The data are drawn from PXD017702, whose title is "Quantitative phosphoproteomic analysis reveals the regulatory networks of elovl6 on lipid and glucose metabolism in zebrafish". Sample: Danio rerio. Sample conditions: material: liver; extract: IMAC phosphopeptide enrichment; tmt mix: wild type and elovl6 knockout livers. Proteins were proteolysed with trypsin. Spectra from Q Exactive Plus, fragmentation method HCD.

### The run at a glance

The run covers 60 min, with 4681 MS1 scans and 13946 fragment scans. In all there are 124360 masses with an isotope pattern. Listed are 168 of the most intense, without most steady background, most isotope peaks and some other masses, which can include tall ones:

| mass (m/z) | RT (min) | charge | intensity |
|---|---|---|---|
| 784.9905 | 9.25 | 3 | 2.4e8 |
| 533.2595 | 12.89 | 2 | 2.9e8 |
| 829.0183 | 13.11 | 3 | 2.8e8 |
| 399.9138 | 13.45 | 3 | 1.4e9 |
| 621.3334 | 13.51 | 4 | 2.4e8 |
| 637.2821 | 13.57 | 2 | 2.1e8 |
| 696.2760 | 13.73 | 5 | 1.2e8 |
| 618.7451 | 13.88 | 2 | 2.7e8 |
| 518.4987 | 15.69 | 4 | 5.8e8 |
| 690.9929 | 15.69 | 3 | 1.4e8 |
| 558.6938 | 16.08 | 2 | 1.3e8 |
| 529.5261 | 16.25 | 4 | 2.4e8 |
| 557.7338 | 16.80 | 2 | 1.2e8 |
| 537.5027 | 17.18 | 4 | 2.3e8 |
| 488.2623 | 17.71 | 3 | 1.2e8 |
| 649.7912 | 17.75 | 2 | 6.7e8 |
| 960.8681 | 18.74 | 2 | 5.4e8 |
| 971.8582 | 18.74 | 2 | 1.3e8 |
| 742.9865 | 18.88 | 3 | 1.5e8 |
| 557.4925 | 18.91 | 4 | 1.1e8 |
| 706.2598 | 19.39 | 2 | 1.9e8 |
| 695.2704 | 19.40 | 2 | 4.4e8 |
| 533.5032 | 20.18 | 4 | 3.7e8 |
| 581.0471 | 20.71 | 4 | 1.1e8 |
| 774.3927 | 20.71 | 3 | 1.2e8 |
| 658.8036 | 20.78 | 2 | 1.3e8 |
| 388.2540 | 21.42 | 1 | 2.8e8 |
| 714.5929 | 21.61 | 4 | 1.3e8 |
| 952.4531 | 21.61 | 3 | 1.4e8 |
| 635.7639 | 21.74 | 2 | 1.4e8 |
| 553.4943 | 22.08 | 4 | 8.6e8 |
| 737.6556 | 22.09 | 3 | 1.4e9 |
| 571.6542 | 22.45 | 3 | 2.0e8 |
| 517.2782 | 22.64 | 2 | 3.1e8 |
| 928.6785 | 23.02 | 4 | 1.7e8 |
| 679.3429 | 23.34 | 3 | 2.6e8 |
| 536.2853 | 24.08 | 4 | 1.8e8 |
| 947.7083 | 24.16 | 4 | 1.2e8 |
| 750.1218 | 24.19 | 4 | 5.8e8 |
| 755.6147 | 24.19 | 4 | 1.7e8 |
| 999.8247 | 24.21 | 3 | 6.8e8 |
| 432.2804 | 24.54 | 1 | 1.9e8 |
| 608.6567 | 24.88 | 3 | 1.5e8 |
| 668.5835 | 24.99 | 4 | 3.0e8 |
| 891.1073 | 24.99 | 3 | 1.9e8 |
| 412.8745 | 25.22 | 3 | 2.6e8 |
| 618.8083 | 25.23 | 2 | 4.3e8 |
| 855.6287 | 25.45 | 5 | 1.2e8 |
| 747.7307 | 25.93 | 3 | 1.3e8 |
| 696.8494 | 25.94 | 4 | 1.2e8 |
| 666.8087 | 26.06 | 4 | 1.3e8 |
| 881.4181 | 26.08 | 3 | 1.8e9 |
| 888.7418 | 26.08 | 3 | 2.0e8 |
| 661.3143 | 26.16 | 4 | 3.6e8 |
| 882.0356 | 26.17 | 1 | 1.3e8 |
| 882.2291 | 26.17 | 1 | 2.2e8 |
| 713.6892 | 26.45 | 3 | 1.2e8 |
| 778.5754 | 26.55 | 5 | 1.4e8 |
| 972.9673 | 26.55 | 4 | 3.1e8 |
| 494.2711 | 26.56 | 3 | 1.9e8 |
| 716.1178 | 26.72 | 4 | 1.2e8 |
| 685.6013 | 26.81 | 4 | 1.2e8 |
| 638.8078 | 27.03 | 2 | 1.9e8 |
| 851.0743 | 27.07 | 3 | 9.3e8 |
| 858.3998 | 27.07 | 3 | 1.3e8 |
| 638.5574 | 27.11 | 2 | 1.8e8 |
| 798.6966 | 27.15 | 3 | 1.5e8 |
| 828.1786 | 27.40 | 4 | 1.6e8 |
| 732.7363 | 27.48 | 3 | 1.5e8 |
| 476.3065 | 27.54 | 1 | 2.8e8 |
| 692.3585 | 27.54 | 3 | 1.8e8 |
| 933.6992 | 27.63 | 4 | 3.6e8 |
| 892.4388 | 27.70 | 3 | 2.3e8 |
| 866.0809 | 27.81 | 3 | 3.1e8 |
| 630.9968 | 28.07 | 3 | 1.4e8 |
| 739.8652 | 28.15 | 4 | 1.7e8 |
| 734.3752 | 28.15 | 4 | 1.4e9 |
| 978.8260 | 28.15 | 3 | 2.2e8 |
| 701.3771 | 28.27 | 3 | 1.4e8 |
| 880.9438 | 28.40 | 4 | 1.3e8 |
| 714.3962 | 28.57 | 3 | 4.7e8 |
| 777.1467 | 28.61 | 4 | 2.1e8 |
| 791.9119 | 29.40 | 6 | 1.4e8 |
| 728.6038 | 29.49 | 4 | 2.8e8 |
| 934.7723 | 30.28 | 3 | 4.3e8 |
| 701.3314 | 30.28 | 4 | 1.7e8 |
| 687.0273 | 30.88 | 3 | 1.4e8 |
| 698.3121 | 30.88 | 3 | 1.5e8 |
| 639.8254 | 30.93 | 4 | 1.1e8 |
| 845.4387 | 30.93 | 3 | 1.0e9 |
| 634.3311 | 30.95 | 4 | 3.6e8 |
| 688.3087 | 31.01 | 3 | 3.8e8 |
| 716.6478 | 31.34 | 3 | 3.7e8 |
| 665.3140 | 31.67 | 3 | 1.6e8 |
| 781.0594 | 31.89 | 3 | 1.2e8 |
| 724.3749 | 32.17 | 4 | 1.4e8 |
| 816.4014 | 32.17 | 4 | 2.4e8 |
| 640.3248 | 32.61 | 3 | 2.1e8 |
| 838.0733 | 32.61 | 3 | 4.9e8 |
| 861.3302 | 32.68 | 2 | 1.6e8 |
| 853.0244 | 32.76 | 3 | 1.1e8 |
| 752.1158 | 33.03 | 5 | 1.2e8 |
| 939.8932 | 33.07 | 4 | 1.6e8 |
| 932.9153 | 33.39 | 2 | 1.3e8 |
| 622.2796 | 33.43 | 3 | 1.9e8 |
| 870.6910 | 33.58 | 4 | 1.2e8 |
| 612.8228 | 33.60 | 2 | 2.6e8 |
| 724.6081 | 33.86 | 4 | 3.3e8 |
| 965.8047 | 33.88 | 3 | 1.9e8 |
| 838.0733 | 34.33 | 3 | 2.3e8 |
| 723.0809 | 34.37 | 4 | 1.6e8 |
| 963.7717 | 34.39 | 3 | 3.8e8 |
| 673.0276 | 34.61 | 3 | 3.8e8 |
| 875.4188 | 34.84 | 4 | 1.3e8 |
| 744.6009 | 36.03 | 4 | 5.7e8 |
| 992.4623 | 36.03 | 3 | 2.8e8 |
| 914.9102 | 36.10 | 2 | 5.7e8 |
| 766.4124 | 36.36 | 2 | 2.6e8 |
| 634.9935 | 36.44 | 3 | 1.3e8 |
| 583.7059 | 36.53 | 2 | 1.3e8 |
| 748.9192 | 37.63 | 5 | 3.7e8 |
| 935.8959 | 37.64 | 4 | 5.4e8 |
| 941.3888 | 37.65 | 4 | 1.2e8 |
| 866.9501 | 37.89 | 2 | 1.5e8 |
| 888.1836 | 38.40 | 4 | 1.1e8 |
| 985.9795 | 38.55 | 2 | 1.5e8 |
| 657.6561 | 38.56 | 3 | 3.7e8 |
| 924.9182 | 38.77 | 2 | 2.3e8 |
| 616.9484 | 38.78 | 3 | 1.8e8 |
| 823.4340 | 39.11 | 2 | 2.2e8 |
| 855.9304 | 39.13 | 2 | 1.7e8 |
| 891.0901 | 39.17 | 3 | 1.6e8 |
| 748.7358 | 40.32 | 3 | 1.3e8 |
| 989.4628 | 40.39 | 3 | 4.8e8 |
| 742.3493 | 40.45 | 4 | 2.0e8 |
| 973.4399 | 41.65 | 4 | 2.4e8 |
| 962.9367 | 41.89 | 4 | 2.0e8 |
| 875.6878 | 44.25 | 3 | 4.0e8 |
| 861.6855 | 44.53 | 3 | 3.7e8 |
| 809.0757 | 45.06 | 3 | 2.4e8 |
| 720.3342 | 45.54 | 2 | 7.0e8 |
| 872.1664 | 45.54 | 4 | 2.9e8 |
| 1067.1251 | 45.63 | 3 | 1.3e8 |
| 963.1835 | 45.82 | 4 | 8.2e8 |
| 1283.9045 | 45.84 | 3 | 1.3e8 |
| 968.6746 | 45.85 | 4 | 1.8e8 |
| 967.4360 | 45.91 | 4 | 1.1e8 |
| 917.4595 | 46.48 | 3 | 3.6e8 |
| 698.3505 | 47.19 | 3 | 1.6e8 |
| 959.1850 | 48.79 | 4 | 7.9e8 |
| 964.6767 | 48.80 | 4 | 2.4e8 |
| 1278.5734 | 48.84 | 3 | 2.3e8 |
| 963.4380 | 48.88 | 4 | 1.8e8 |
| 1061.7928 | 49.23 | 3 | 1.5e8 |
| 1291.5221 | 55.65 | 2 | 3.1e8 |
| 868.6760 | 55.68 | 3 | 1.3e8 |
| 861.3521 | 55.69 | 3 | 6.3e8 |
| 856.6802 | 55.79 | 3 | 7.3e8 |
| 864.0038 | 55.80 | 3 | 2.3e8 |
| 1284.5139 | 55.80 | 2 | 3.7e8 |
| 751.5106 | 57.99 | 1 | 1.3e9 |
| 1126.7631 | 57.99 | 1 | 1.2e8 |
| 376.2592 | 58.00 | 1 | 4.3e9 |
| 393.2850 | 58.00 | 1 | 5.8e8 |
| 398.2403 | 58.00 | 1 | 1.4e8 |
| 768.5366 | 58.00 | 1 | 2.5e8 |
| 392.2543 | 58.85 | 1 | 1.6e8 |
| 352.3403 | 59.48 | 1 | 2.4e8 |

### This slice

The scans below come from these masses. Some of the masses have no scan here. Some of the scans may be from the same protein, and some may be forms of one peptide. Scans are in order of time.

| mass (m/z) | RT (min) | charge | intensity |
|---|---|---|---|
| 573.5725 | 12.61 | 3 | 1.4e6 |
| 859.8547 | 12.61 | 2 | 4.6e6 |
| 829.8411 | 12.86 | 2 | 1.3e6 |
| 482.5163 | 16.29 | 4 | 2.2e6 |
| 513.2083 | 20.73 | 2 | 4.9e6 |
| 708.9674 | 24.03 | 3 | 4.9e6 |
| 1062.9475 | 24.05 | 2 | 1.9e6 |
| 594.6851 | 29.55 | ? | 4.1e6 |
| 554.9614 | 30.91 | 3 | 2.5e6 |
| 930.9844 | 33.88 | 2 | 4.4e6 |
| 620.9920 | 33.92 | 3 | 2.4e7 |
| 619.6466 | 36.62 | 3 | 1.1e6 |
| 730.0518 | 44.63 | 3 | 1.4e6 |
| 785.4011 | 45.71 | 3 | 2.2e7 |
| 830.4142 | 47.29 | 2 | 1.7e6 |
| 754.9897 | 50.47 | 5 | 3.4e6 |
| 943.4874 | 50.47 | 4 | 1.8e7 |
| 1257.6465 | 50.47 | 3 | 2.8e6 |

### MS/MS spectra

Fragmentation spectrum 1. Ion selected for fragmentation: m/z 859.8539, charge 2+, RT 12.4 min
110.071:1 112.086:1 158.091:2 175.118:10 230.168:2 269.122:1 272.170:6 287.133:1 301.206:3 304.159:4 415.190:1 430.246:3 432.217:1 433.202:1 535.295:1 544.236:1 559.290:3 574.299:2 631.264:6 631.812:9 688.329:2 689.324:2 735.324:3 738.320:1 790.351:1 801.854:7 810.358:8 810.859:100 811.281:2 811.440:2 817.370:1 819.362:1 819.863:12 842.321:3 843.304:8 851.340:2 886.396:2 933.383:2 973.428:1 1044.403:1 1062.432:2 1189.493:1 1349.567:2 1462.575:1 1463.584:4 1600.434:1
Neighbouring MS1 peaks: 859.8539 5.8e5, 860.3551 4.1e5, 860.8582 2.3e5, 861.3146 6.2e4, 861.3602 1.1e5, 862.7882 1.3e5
Candidate: [+229.1629]-AEEEES[+79.9663]SSEQER
Match probability: 98%
Protein: Ubiquitin carboxyl-terminal hydrolase (usp11, F1QPF4)
Fragment matches:
110.071 1 ?
112.086 1 immonium R-NH3
158.091 2 y1-NH3
175.118 10 y1
230.168 2 cleaved tag
269.122 1 ?
272.170 6 ?
287.133 1 y2-NH3
301.206 3 b1
304.159 4 y2
415.190 1 y3-NH3
430.246 3 b2
432.217 1 y3
433.202 1 ?
535.295 1 ?
544.236 1 y4-NH3
559.290 3 b3
574.299 2 ?
631.264 6 y5-NH3
631.812 9 ?
688.329 2 b4
689.324 2 ?
735.324 3 y6
738.320 1 ?
790.351 1 ?
801.854 7 ?
810.358 8 ?
810.859 100 p-H3PO4++
811.281 2 ?
811.440 2 ?
817.370 1 b5
819.362 1 ?
819.863 12 ?
842.321 3 ?
843.304 8 ?
851.340 2 p-NH3++
886.396 2 b6-H3PO4
933.383 2 y8-H3PO4
973.428 1 b7-H3PO4
1044.403 1 ?
1062.432 2 y9-H3PO4
1189.493 1 b9-H3PO4
1349.567 2 ?
1462.575 1 ?
1463.584 4 ?
1600.434 1 ?

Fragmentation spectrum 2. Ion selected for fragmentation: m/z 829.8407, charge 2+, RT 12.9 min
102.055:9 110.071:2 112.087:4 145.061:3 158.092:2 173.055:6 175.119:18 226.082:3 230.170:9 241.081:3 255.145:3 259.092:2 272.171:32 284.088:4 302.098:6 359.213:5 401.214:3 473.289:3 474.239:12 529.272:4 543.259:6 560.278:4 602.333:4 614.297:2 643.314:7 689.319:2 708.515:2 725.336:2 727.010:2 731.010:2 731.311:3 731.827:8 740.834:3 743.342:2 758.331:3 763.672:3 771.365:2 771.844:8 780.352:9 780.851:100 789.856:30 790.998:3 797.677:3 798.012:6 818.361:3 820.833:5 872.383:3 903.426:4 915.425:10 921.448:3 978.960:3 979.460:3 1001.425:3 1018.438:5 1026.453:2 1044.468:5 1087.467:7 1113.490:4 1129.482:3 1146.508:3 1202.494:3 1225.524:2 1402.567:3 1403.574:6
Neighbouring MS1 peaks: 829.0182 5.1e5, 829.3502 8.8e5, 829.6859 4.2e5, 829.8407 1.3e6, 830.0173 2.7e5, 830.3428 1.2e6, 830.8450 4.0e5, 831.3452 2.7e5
Candidate: [+229.1629]-EDS[+79.9663]AEEEQQER
Match probability: 99%
Protein: [histone H3]-dimethyl-L-lysine(36) demethylase (kdm2ab, A0A8M1PZC6)
Fragment matches:
102.055 9 immonium E
110.071 2 ?
112.087 4 immonium R-NH3
145.061 3 ?
158.092 2 y1-NH3
173.055 6 ?
175.119 18 y1
226.082 3 ?
230.170 9 cleaved tag
241.081 3 int(EE-H2O)
255.145 3 ?
259.092 2 int(EE)
272.171 32 ?
284.088 4 ?
302.098 6 ?
359.213 5 b1
401.214 3 ?
473.289 3 ?
474.239 12 b2
529.272 4 ?
543.259 6 b3-H3PO4
560.278 4 y4
602.333 4 ?
614.297 2 b4-H3PO4
643.314 7 ?
689.319 2 y5
708.515 2 ?
725.336 2 ?
727.010 2 ?
731.010 2 ?
731.311 3 ?
731.827 8 ?
740.834 3 ?
743.342 2 b5-H3PO4
758.331 3 ?
763.672 3 ?
771.365 2 ?
771.844 8 ?
780.352 9 ?
780.851 100 p-H3PO4++
789.856 30 ?
790.998 3 ?
797.677 3 ?
798.012 6 ?
818.361 3 y6
820.833 5 p-H2O++
872.383 3 b6-H3PO4
903.426 4 ?
915.425 10 ?
921.448 3 ?
978.960 3 ?
979.460 3 ?
1001.425 3 b7-H3PO4
1018.438 5 y8
1026.453 2 ?
1044.468 5 ?
1087.467 7 y9-H3PO4
1113.490 4 ?
1129.482 3 b8-H3PO4
1146.508 3 ?
1202.494 3 y10-H3PO4
1225.524 2 ?
1402.567 3 ?
1403.574 6 ?

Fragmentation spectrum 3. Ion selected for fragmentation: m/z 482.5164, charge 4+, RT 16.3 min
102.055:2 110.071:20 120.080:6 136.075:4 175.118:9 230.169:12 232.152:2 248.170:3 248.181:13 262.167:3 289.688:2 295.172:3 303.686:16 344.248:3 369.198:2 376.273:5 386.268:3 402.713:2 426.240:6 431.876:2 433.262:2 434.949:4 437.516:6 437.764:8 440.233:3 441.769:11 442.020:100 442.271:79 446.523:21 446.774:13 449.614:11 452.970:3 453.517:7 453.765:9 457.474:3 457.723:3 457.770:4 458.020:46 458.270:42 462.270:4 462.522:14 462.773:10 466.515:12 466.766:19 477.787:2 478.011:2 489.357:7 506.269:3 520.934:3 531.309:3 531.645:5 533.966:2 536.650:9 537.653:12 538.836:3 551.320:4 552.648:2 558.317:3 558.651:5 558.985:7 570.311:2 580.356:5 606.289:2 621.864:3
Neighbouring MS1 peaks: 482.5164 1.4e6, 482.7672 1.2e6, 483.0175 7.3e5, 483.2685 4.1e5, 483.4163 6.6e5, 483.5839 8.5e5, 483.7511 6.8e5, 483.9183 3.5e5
Candidate: [+229.1629]-RHT[+79.9663]M[+15.9949]DK[+229.1629]DLK[+229.1629]
Match probability: 98%
Protein: non-specific serine/threonine protein kinase (wnk1b, A0A8M9PJN9)
Fragment matches:
102.055 2 ?
110.071 20 immonium H
120.080 6 ?
136.075 4 ?
175.118 9 ?
230.169 12 cleaved tag
232.152 2 ?
248.170 3 ?
248.181 13 ?
262.167 3 b2++
289.688 2 ?
295.172 3 ?
303.686 16 b3-H3PO4++
344.248 3 ?
369.198 2 ?
376.273 5 y1
386.268 3 b1
402.713 2 ?
426.240 6 ?
431.876 2 ?
433.262 2 ?
434.949 4 ?
437.516 6 ?
437.764 8 ?
440.233 3 ?
441.769 11 ?
442.020 100 ?
442.271 79 ?
446.523 21 ?
446.774 13 ?
449.614 11 ?
452.970 3 ?
453.517 7 ?
453.765 9 ?
457.474 3 ?
457.723 3 ?
457.770 4 ?
458.020 46 p-H3PO4++++
458.270 42 p-H3PO4++++ iso1
462.270 4 ?
462.522 14 ?
462.773 10 ?
466.515 12 p-CH4SO++++
466.766 19 p-CH4SO++++ iso1
477.787 2 ?
478.011 2 p-H2O++++
489.357 7 y2
506.269 3 ?
520.934 3 ?
531.309 3 ?
531.645 5 ?
533.966 2 ?
536.650 9 ?
537.653 12 ?
538.836 3 y5++
551.320 4 ?
552.648 2 ?
558.317 3 ?
558.651 5 ?
558.985 7 ?
570.311 2 ?
580.356 5 ?
606.289 2 ?
621.864 3 ?

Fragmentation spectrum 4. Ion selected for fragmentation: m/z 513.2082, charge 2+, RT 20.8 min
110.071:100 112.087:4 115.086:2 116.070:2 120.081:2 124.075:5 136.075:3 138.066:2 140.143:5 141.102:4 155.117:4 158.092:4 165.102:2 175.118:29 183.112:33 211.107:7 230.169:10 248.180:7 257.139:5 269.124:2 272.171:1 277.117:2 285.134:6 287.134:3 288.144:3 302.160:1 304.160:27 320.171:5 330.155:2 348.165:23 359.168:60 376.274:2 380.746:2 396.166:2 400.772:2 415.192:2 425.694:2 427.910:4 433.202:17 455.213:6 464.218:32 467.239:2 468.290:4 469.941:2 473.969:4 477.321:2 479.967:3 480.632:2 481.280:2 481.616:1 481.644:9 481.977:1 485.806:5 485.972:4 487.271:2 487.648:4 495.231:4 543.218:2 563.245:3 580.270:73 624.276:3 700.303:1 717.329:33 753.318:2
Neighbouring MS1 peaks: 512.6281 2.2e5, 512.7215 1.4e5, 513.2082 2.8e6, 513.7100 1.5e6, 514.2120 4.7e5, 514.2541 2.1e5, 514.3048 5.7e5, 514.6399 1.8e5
Candidate: [+42.0106]-S[+79.9663]VHFEER
Match probability: 95%
Protein: NudC domain-containing 2 (nudcd2, Q6DC89)
Fragment matches:
110.071 100 immonium H
112.087 4 immonium R-NH3
115.086 2 ?
116.070 2 ?
120.081 2 immonium F
124.075 5 ?
136.075 3 ?
138.066 2 ?
140.143 5 ?
141.102 4 ?
155.117 4 ?
158.092 4 y1-NH3
165.102 2 ?
175.118 29 y1
183.112 33 ?
211.107 7 b2-H3PO4
230.169 10 ?
248.180 7 ?
257.139 5 int(HF-CO)
269.124 2 ?
272.171 1 ?
277.117 2 int(FE)
285.134 6 int(HF)
287.134 3 y2-NH3
288.144 3 ?
302.160 1 ?
304.160 27 y2
320.171 5 ?
330.155 2 ?
348.165 23 b3-H3PO4
359.168 60 y5++
376.274 2 ?
380.746 2 ?
396.166 2 ?
400.772 2 ?
415.192 2 y3-H2O
425.694 2 ?
427.910 4 ?
433.202 17 y3
455.213 6 ?
464.218 32 p-H3PO4++
467.239 2 ?
468.290 4 ?
469.941 2 ?
473.969 4 ?
477.321 2 ?
479.967 3 ?
480.632 2 ?
481.280 2 ?
481.616 1 ?
481.644 9 ?
481.977 1 ?
485.806 5 ?
485.972 4 ?
487.271 2 ?
487.648 4 ?
495.231 4 b4-H3PO4
543.218 2 int(HFEE)
563.245 3 y4-NH3
580.270 73 y4
624.276 3 b5-H3PO4
700.303 1 y5-NH3
717.329 33 y5
753.318 2 b6-H3PO4

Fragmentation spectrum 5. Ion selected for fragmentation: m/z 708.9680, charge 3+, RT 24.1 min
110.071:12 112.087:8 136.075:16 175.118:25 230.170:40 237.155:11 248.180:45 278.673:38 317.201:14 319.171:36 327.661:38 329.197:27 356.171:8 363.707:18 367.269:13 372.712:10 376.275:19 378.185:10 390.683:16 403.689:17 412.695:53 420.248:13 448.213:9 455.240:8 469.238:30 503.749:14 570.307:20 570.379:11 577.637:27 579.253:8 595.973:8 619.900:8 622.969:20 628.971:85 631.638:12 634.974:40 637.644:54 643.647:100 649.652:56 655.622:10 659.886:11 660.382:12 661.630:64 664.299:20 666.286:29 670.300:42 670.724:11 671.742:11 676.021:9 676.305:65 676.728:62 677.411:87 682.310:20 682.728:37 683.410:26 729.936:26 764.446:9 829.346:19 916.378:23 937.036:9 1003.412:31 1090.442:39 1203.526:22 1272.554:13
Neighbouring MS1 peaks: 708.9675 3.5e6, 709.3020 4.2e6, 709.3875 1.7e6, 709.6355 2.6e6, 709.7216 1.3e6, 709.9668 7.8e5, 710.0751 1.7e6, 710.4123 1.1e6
Candidate: [+229.1629]-SRT[+79.9663]TS[+79.9663]LSSSYSMEGSR
Match probability: 95%
Protein: Protein NDRG2 (ndrg2, Q5PR98)
Fragment matches:
110.071 12 ?
112.087 8 immonium R-NH3
136.075 16 immonium Y
175.118 25 y1
230.170 40 cleaved tag
237.155 11 b2++
248.180 45 ?
278.673 38 b3-H3PO4++
317.201 14 b1
319.171 36 y3
327.661 38 b3++
329.197 27 b4-H3PO4++
356.171 8 ?
363.707 18 ?
367.269 13 ?
372.712 10 ?
376.275 19 ?
378.185 10 b4++
390.683 16 ?
403.689 17 ?
412.695 53 b5-H3PO4++
420.248 13 ?
448.213 9 y4
455.240 8 ?
469.238 30 b6-H3PO4++
503.749 14 ?
570.307 20 ?
570.379 11 ?
577.637 27 ?
579.253 8 y5
595.973 8 ?
619.900 8 ?
622.969 20 ?
628.971 85 ?
631.638 12 ?
634.974 40 ?
637.644 54 ?
643.647 100 ?
649.652 56 ?
655.622 10 ?
659.886 11 ?
660.382 12 ?
661.630 64 ?
664.299 20 ?
666.286 29 y6
670.300 42 ?
670.724 11 ?
671.742 11 ?
676.021 9 ?
676.305 65 p-H3PO4+++
676.728 62 ?
677.411 87 ?
682.310 20 ?
682.728 37 ?
683.410 26 ?
729.936 26 ?
764.446 9 ?
829.346 19 y7
916.378 23 y8
937.036 9 ?
1003.412 31 y9
1090.442 39 y10
1203.526 22 y11
1272.554 13 y12-H3PO4

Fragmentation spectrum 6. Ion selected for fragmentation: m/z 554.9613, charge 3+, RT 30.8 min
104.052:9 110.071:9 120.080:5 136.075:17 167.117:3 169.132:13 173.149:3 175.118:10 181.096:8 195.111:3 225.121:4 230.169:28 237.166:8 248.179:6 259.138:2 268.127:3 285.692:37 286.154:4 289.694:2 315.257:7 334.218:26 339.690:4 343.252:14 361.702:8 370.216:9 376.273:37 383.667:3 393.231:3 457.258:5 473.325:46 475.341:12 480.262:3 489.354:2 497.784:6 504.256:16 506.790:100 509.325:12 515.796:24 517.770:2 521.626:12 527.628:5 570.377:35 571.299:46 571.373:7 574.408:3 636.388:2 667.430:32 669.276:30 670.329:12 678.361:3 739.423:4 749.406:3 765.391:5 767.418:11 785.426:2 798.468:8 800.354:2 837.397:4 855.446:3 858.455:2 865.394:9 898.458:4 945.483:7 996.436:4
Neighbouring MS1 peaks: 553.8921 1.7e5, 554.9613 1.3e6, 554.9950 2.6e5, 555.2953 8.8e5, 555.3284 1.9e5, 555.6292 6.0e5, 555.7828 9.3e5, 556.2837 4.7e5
Candidate: [+229.1629]-GTS[+79.9663]NPVMPPPK[+229.1629]
Match probability: 75%
Also possible: [+229.1629]-GT[+79.9663]SNPVMPPPK[+229.1629] (20%)
The fragments leave the site open.
Protein: Ras and Rab interactor 1 (rin1a, A0A8N7TEJ2)
Fragment matches (first sequence):
104.052 9 immonium M
110.071 9 ?
120.080 5 ?
136.075 17 ?
167.117 3 int(PP-CO)
169.132 13 ?
173.149 3 ?
175.118 10 ?
181.096 8 ?
195.111 3 int(PP)
225.121 4 ?
230.169 28 cleaved tag
237.166 8 y2++
248.179 6 ?
259.138 2 ?
268.127 3 ?
285.692 37 y3++
286.154 4 ?
289.694 2 ?
315.257 7 ?
334.218 26 y4++
339.690 4 ?
343.252 14 ?
361.702 8 ?
370.216 9 y8+++
376.273 37 y1
383.667 3 ?
393.231 3 ?
457.258 5 b3-H3PO4
473.325 46 y2
475.341 12 ?
480.262 3 ?
489.354 2 ?
497.784 6 ?
504.256 16 ?
506.790 100 ?
509.325 12 ?
515.796 24 ?
517.770 2 ?
521.626 12 ?
527.628 5 ?
570.377 35 y3
571.299 46 b4-H3PO4
571.373 7 ?
574.408 3 ?
636.388 2 ?
667.430 32 y4
669.276 30 b4
670.329 12 ?
678.361 3 ?
739.423 4 ?
749.406 3 ?
765.391 5 ?
767.418 11 b6-H3PO4
785.426 2 ?
798.468 8 y5
800.354 2 ?
837.397 4 a6
855.446 3 ?
858.455 2 ?
865.394 9 b6
898.458 4 b7-H3PO4
945.483 7 ?
996.436 4 b7

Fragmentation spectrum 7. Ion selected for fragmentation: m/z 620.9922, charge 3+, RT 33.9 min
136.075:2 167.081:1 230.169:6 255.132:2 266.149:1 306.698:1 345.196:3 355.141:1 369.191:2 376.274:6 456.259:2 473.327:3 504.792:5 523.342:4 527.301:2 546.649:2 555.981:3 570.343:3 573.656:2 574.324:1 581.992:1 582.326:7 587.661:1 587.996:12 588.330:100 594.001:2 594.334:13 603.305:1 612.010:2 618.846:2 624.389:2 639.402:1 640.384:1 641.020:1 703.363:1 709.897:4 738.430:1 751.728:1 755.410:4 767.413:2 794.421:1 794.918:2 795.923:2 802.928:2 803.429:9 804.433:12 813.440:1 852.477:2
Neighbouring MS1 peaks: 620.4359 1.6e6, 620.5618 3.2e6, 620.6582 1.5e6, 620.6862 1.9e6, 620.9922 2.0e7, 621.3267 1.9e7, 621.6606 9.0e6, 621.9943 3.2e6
Candidate: [+229.1629]-DLS[+79.9663]LDRNNTFK[+229.1629]
Match probability: 99%
Protein: Protein NDRG2 (ndrg2, Q5PR98)
Fragment matches:
136.075 2 ?
167.081 1 ?
230.169 6 cleaved tag
255.132 2 ?
266.149 1 ?
306.698 1 ?
345.196 3 b1
355.141 1 ?
369.191 2 ?
376.274 6 y1
456.259 2 b6-H3PO4++
473.327 3 ?
504.792 5 y6++
523.342 4 y2
527.301 2 b3-H3PO4
546.649 2 ?
555.981 3 ?
570.343 3 ?
573.656 2 ?
574.324 1 ?
581.992 1 ?
582.326 7 ?
587.661 1 ?
587.996 12 ?
588.330 100 p-H3PO4+++
594.001 2 ?
594.334 13 ?
603.305 1 ?
612.010 2 ?
618.846 2 y8++
624.389 2 y3
639.402 1 ?
640.384 1 b4-H3PO4
641.020 1 ?
703.363 1 ?
709.897 4 y10-H3PO4++
738.430 1 y4
751.728 1 ?
755.410 4 b5-H3PO4
767.413 2 ?
794.421 1 ?
794.918 2 ?
795.923 2 ?
802.928 2 ?
803.429 9 ?
804.433 12 ?
813.440 1 ?
852.477 2 y5

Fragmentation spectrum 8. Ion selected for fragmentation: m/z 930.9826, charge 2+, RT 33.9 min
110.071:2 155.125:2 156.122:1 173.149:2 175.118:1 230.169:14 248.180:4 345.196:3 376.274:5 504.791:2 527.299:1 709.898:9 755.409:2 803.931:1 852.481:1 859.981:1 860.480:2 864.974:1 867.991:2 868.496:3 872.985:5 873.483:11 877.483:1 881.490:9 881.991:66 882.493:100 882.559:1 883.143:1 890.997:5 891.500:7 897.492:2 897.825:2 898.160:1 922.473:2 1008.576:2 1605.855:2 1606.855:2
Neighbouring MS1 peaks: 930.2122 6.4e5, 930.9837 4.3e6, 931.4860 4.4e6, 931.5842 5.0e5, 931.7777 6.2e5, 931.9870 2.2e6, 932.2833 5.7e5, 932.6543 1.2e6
Same neutral mass as scan 7, at another charge and at about the same time. Shared peaks include that scan's b1, y1, y5 and y6++.
Candidate: [+229.1629]-DLS[+79.9663]LDRNNTFK[+229.1629]
Match probability: 99%
Protein: Protein NDRG2 (ndrg2, Q5PR98)
Fragment matches:
110.071 2 ?
155.125 2 ?
156.122 1 ?
173.149 2 ?
175.118 1 ?
230.169 14 cleaved tag
248.180 4 ?
345.196 3 b1
376.274 5 y1
504.791 2 y6++
527.299 1 b3-H3PO4
709.898 9 y10-H3PO4++
755.409 2 b5-H3PO4
803.931 1 ?
852.481 1 y5
859.981 1 ?
860.480 2 ?
864.974 1 ?
867.991 2 ?
868.496 3 ?
872.985 5 ?
873.483 11 ?
877.483 1 ?
881.490 9 ?
881.991 66 p-H3PO4++
882.493 100 p-H3PO4++ iso1
882.559 1 ?
883.143 1 ?
890.997 5 ?
891.500 7 ?
897.492 2 ?
897.825 2 ?
898.160 1 ?
922.473 2 p-NH3++
1008.576 2 y6
1605.855 2 ?
1606.855 2 ?

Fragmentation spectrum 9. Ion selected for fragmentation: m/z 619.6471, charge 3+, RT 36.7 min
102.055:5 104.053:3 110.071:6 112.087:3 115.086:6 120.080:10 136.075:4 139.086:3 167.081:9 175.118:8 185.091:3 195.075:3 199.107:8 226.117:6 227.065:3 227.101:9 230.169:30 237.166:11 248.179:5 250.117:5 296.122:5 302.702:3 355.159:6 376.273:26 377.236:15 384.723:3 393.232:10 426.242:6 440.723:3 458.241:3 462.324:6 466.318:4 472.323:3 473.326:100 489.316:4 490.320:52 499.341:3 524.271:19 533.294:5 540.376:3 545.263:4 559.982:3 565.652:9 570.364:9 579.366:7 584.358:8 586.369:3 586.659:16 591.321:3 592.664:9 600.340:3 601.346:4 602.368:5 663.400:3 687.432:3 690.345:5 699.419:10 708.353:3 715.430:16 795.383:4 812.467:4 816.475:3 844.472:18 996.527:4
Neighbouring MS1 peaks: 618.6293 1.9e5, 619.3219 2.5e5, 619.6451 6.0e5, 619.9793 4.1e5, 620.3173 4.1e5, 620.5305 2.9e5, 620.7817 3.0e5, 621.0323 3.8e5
Candidate: [+229.1629]-FIPQEM[+15.9949]S[+79.9663]PEPK[+229.1629]
Match probability: 99%
Protein: PHD finger protein 14 (phf14, A0A286Y9D1)
Fragment matches:
102.055 5 immonium E
104.053 3 immonium M
110.071 6 ?
112.087 3 ?
115.086 6 ?
120.080 10 immonium F
136.075 4 ?
139.086 3 ?
167.081 9 ?
175.118 8 ?
185.091 3 ?
195.075 3 ?
199.107 8 int(PE-CO)
226.117 6 int(PQ)
227.065 3 ?
227.101 9 int(PE)
230.169 30 cleaved tag
237.166 11 y2++
248.179 5 ?
250.117 5 ?
296.122 5 ?
302.702 3 ?
355.159 6 int(PQE)
376.273 26 y1
377.236 15 b1
384.723 3 y5-H3PO4++
393.232 10 ?
426.242 6 ?
440.723 3 ?
458.241 3 y6-H3PO4++
462.324 6 a2
466.318 4 ?
472.323 3 ?
473.326 100 y2
489.316 4 ?
490.320 52 b2
499.341 3 ?
524.271 19 ?
533.294 5 ?
540.376 3 ?
545.263 4 ?
559.982 3 ?
565.652 9 ?
570.364 9 ?
579.366 7 ?
584.358 8 y3-H2O
586.369 3 ?
586.659 16 ?
591.321 3 ?
592.664 9 ?
600.340 3 ?
601.346 4 ?
602.368 5 y3
663.400 3 ?
687.432 3 a4
690.345 5 ?
699.419 10 y4
708.353 3 ?
715.430 16 b4
795.383 4 ?
812.467 4 ?
816.475 3 a5
844.472 18 b5
996.527 4 ?

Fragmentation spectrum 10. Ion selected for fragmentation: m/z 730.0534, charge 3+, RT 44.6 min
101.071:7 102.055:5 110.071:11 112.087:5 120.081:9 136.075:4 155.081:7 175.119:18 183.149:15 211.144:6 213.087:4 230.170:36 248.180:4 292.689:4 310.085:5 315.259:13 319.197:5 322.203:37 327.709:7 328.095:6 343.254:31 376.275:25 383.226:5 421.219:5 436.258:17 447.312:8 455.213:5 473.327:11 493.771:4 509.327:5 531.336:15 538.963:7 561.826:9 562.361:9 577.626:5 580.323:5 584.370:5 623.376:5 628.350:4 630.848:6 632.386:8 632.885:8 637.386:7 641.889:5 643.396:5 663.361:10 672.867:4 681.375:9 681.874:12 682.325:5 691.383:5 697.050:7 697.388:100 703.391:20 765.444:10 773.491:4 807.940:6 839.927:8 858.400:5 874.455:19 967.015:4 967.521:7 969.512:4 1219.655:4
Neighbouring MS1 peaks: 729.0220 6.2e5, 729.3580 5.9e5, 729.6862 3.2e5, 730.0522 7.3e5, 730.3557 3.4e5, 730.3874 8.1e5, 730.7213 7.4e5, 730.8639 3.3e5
Candidate: [+229.1629]-LPS[+79.9663]QQPLEDLDAQLRR
Match probability: 90%
Protein: non-specific serine/threonine protein kinase (wnk1b, A0A8M9PJN9)
Fragment matches:
101.071 7 immonium Q
102.055 5 immonium E
110.071 11 ?
112.087 5 immonium R-NH3
120.081 9 ?
136.075 4 ?
155.081 7 ?
175.119 18 y1
183.149 15 int(PL-CO)
211.144 6 int(PL)
213.087 4 ?
230.170 36 cleaved tag
248.180 4 ?
292.689 4 ?
310.085 5 ?
315.259 13 a1
319.197 5 ?
322.203 37 y5++
327.709 7 ?
328.095 6 ?
343.254 31 b1
376.275 25 ?
383.226 5 ?
421.219 5 ?
436.258 17 y7++
447.312 8 ?
455.213 5 int(PLED)
473.327 11 ?
493.771 4 y8++
509.327 5 b3-H3PO4
531.336 15 ?
538.963 7 ?
561.826 9 ?
562.361 9 ?
577.626 5 ?
580.323 5 ?
584.370 5 ?
623.376 5 ?
628.350 4 ?
630.848 6 ?
632.386 8 ?
632.885 8 ?
637.386 7 b4-H3PO4
641.889 5 ?
643.396 5 y5
663.361 10 y11++
672.867 4 ?
681.375 9 ?
681.874 12 ?
682.325 5 ?
691.383 5 ?
697.050 7 ?
697.388 100 p-H3PO4+++
703.391 20 ?
765.444 10 b5-H3PO4
773.491 4 ?
807.940 6 ?
839.927 8 ?
858.400 5 ?
874.455 19 y15-H3PO4++
967.015 4 ?
967.521 7 ?
969.512 4 y8-NH3
1219.655 4 b9-H3PO4

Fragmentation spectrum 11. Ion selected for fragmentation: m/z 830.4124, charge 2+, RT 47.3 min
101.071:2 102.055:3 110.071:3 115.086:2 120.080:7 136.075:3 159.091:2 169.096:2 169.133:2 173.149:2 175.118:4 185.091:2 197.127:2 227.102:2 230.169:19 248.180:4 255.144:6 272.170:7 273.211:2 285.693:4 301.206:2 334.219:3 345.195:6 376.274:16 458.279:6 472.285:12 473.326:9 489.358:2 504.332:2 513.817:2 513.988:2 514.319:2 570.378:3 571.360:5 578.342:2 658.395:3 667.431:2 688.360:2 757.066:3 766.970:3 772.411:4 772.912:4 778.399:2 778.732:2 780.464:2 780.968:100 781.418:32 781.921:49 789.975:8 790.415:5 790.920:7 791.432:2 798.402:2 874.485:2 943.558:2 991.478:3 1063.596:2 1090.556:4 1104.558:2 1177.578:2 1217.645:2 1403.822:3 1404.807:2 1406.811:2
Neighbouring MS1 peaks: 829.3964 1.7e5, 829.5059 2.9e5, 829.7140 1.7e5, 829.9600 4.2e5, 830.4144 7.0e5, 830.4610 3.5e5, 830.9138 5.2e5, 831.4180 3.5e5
Candidate: [+229.1629]-DLISFS[+79.9663]TDSLPR
Match probability: 95%
Protein: Mitogen-activated protein kinase kinase kinase 11 isoform X1 (LOC101886393, A0AC58G2F2)
Fragment matches:
101.071 2 ?
102.055 3 ?
110.071 3 ?
115.086 2 ?
120.080 7 immonium F
136.075 3 ?
159.091 2 ?
169.096 2 ?
169.133 2 ?
173.149 2 ?
175.118 4 y1
185.091 2 ?
197.127 2 ?
227.102 2 ?
230.169 19 cleaved tag
248.180 4 ?
255.144 6 y2-NH3
272.170 7 y2
273.211 2 ?
285.693 4 ?
301.206 2 ?
334.219 3 ?
345.195 6 b1
376.274 16 ?
458.279 6 b2
472.285 12 y4
473.326 9 ?
489.358 2 ?
504.332 2 ?
513.817 2 ?
513.988 2 ?
514.319 2 ?
570.378 3 ?
571.360 5 b3
578.342 2 ?
658.395 3 b4
667.431 2 ?
688.360 2 y6
757.066 3 ?
766.970 3 ?
772.411 4 ?
772.912 4 ?
778.399 2 ?
778.732 2 ?
780.464 2 ?
780.968 100 ?
781.418 32 p-H3PO4++
781.921 49 p-H3PO4++ iso1
789.975 8 ?
790.415 5 ?
790.920 7 ?
791.432 2 ?
798.402 2 ?
874.485 2 b6-H3PO4
943.558 2 ?
991.478 3 y9-H3PO4
1063.596 2 ?
1090.556 4 b8-H3PO4
1104.558 2 y10-H3PO4
1177.578 2 b9-H3PO4
1217.645 2 y11-H3PO4
1403.822 3 ?
1404.807 2 ?
1406.811 2 ?

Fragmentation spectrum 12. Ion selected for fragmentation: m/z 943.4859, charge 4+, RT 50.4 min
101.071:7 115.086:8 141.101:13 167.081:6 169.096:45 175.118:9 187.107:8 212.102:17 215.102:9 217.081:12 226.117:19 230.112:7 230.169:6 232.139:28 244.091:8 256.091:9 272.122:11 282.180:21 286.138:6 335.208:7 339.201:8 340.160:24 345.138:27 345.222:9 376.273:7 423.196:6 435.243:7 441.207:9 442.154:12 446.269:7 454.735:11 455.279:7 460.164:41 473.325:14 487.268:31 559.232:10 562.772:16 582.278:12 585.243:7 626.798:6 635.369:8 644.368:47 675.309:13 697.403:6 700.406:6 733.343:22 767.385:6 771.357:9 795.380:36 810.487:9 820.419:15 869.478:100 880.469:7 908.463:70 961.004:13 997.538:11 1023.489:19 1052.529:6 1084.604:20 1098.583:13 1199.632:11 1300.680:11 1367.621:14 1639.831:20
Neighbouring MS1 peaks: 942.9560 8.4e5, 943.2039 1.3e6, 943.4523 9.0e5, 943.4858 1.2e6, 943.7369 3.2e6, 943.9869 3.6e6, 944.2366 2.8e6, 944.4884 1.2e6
Candidate: [+229.1629]-TSS[+79.9663]PLIDTGADVVDGLPALPNQTTTQPQPTTIGR
Match probability: 70%
Also possible: [+229.1629]-TS[+79.9663]SPLIDTGADVVDGLPALPNQTTTQPQPTTIGR (25%)
The fragments leave the site open.
Protein: non-specific serine/threonine protein kinase (wnk1b, A0A8M9PJN9)
Fragment matches (first sequence):
101.071 7 immonium Q
115.086 8 ?
141.101 13 int(PA-CO)
167.081 6 ?
169.096 45 int(PA)
175.118 9 y1
187.107 8 int(DV-CO)
212.102 17 int(PN)
215.102 9 int(DV)
217.081 12 int(DT)
226.117 19 int(QP)
230.112 7 int(QT)
230.169 6 cleaved tag
232.139 28 y2
244.091 8 int(GAD)
256.091 9 ?
272.122 11 int(VDG)
282.180 21 int(LPA)
286.138 6 int(ADV)
335.208 7 ?
339.201 8 int(GLPA)
340.160 24 int(PNQ)
345.138 27 int(DTGA)
345.222 9 y3
376.273 7 ?
423.196 6 ?
435.243 7 y8++
441.207 9 int(PNQT)
442.154 12 ?
446.269 7 y4
454.735 11 ?
455.279 7 ?
460.164 41 ?
473.325 14 ?
487.268 31 b3-H3PO4
559.232 10 ?
562.772 16 ?
582.278 12 ?
585.243 7 b3
626.798 6 ?
635.369 8 ?
644.368 47 y6
675.309 13 ?
697.403 6 b5-H3PO4
700.406 6 ?
733.343 22 ?
767.385 6 a5
771.357 9 ?
795.380 36 b5
810.487 9 b6-H3PO4
820.419 15 y15++
869.478 100 y8
880.469 7 a6
908.463 70 b6
961.004 13 y18++
997.538 11 y9
1023.489 19 b7
1052.529 6 ?
1084.604 20 ?
1098.583 13 y10
1199.632 11 y11
1300.680 11 y12
1367.621 14 b11
1639.831 20 y15

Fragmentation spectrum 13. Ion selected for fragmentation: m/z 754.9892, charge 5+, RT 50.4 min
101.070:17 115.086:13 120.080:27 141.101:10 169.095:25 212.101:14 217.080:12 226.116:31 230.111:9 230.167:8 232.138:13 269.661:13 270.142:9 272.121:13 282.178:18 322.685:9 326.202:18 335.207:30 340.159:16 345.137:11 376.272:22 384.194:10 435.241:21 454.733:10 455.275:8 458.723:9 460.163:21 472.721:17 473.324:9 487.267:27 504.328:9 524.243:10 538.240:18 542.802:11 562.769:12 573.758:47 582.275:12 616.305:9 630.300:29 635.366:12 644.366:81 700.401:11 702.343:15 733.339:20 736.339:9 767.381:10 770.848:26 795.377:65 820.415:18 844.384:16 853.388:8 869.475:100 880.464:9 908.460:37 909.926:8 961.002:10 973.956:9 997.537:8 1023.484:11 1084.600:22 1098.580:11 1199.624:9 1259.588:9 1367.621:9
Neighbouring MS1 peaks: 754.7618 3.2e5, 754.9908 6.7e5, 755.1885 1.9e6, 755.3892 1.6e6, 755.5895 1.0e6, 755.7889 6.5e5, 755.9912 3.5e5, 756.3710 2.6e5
Candidate: [+229.1629]-TSS[+79.9663]PLIDTGADVVDGLPALPNQTTTQPQPTTIGR
Match probability: 70%
Also possible: [+229.1629]-TS[+79.9663]SPLIDTGADVVDGLPALPNQTTTQPQPTTIGR (20%)
The fragments leave the site open.
Protein: non-specific serine/threonine protein kinase (wnk1b, A0A8M9PJN9)
Fragment matches (first sequence):
101.070 17 immonium Q
115.086 13 ?
120.080 27 ?
141.101 10 ?
169.095 25 ?
212.101 14 int(TGA-H2O)
217.080 12 ?
226.116 31 ?
230.111 9 int(TGA)
230.167 8 cleaved tag
232.138 13 y2
269.661 13 ?
270.142 9 ?
272.121 13 int(VDG)
282.178 18 int(LPA)
322.685 9 y6++
326.202 18 ?
335.207 30 ?
340.159 16 int(PNQ)
345.137 11 int(DTGA)
376.272 22 ?
384.194 10 ?
435.241 21 y8++
454.733 10 ?
455.275 8 ?
458.723 9 ?
460.163 21 ?
472.721 17 ?
473.324 9 ?
487.267 27 b3-H3PO4
504.328 9 ?
524.243 10 ?
538.240 18 ?
542.802 11 ?
562.769 12 ?
573.758 47 ?
582.275 12 ?
616.305 9 ?
630.300 29 ?
635.366 12 ?
644.366 81 y6
700.401 11 ?
702.343 15 ?
733.339 20 ?
736.339 9 ?
767.381 10 a5
770.848 26 ?
795.377 65 b5
820.415 18 y15++
844.384 16 ?
853.388 8 ?
869.475 100 y8
880.464 9 a6
908.460 37 b6
909.926 8 ?
961.002 10 y18++
973.956 9 ?
997.537 8 y9
1023.484 11 b7
1084.600 22 ?
1098.580 11 y10
1199.624 9 y11
1259.588 9 ?
1367.621 9 b11

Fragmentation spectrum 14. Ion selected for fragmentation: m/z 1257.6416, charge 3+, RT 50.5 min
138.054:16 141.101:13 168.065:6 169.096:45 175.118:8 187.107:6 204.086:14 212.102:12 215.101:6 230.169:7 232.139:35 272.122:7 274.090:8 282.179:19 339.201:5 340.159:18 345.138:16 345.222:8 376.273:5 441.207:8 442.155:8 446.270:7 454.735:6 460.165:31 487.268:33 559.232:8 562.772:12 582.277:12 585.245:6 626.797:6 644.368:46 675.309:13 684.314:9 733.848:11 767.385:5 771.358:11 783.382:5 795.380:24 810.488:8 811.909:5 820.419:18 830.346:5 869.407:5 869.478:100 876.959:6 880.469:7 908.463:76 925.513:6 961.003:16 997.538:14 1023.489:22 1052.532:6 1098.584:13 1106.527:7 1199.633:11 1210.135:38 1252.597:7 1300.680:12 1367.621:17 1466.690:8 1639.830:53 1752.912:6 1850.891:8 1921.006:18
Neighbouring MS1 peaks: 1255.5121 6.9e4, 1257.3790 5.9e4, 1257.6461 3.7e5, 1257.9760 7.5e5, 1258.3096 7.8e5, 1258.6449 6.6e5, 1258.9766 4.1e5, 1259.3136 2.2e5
Candidate: [+229.1629]-TSS[+79.9663]PLIDTGADVVDGLPALPNQTTTQPQPTTIGR
Match probability: 70%
Also possible: [+229.1629]-TS[+79.9663]SPLIDTGADVVDGLPALPNQTTTQPQPTTIGR (20%); [+229.1629]-T[+79.9663]SSPLIDTGADVVDGLPALPNQTTTQPQPTTIGR (5%)
The fragments leave the site open.
Protein: non-specific serine/threonine protein kinase (wnk1b, A0A8M9PJN9)
Fragment matches (first sequence):
138.054 16 ?
141.101 13 int(PA-CO)
168.065 6 ?
169.096 45 int(PA)
175.118 8 y1
187.107 6 int(DV-CO)
204.086 14 ?
212.102 12 int(PN)
215.101 6 int(DV)
230.169 7 cleaved tag
232.139 35 y2
272.122 7 int(VDG)
274.090 8 ?
282.179 19 int(LPA)
339.201 5 int(GLPA)
340.159 18 int(PNQ)
345.138 16 int(DTGA)
345.222 8 y3
376.273 5 ?
441.207 8 int(PNQT)
442.155 8 ?
446.270 7 y4
454.735 6 ?
460.165 31 ?
487.268 33 b3-H3PO4
559.232 8 ?
562.772 12 ?
582.277 12 ?
585.245 6 b3
626.797 6 ?
644.368 46 y6
675.309 13 ?
684.314 9 ?
733.848 11 ?
767.385 5 a5
771.358 11 ?
783.382 5 ?
795.380 24 b5
810.488 8 b6-H3PO4
811.909 5 y15-NH3++
820.419 18 y15++
830.346 5 ?
869.407 5 ?
869.478 100 y8
876.959 6 y16++
880.469 7 a6
908.463 76 b6
925.513 6 b7-H3PO4
961.003 16 y18++
997.538 14 y9
1023.489 22 b7
1052.532 6 ?
1098.584 13 y10
1106.527 7 b8-H2O
1199.633 11 y11
1210.135 38 ?
1252.597 7 b10
1300.680 12 y12
1367.621 17 b11
1466.690 8 b12
1639.830 53 y15
1752.912 6 y16
1850.891 8 b16
1921.006 18 y18

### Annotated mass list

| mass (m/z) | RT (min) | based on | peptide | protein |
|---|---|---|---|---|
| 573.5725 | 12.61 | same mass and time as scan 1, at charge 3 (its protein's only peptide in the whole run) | [+229.1629]-AEEEES[+79.9663]SSEQER | usp11 (rests on one peptide) |
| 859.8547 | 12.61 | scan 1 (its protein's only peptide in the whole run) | [+229.1629]-AEEEES[+79.9663]SSEQER | usp11 (rests on one peptide) |
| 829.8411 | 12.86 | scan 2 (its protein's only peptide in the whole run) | [+229.1629]-EDS[+79.9663]AEEEQQER | kdm2ab (rests on one peptide) |
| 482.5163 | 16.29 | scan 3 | [+229.1629]-RHT[+79.9663]M[+15.9949]DK[+229.1629]DLK[+229.1629] | wnk1b |
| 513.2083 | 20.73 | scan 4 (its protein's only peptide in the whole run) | [+42.0106]-S[+79.9663]VHFEER | nudcd2 (rests on one peptide) |
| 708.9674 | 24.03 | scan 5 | [+229.1629]-SRT[+79.9663]TS[+79.9663]LSSSYSMEGSR | ndrg2 |
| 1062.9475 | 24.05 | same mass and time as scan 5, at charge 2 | [+229.1629]-SRT[+79.9663]TS[+79.9663]LSSSYSMEGSR | ndrg2 |
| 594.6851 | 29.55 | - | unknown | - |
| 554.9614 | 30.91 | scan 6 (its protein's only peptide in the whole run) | [+229.1629]-GTS[+79.9663]NPVMPPPK[+229.1629] (site uncertain) | rin1a (rests on one peptide) |
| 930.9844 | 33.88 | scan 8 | [+229.1629]-DLS[+79.9663]LDRNNTFK[+229.1629] | ndrg2 |
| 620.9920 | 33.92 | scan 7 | [+229.1629]-DLS[+79.9663]LDRNNTFK[+229.1629] | ndrg2 |
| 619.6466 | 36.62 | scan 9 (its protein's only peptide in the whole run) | [+229.1629]-FIPQEM[+15.9949]S[+79.9663]PEPK[+229.1629] | phf14 (rests on one peptide) |
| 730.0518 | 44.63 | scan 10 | [+229.1629]-LPS[+79.9663]QQPLEDLDAQLRR | wnk1b |
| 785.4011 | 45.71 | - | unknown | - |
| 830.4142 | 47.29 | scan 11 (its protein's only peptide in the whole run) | [+229.1629]-DLISFS[+79.9663]TDSLPR | Mitogen-activated protein kinase kinase kinase 11 isoform X1 (A0AC58G2F2) (rests on one peptide) |
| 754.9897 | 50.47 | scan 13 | [+229.1629]-TSS[+79.9663]PLIDTGADVVDGLPALPNQTTTQPQPTTIGR (site uncertain) | wnk1b |
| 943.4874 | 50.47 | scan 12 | [+229.1629]-TSS[+79.9663]PLIDTGADVVDGLPALPNQTTTQPQPTTIGR (site uncertain) | wnk1b |
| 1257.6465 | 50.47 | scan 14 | [+229.1629]-TSS[+79.9663]PLIDTGADVVDGLPALPNQTTTQPQPTTIGR (site uncertain) | wnk1b |

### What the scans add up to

- Scans 3, 10, 12, 13 and 14: 3 peptides of non-specific serine/threonine protein kinase (wnk1b, A0A8M9PJN9). These scans cover residues 42-50, 1848-1863 and 1959-1992 of its 2436 residues.
- Scans 5, 7 and 8: 2 peptides of Protein NDRG2 (ndrg2, Q5PR98). These scans cover residues 242-252 and 326-341 of its 368 residues.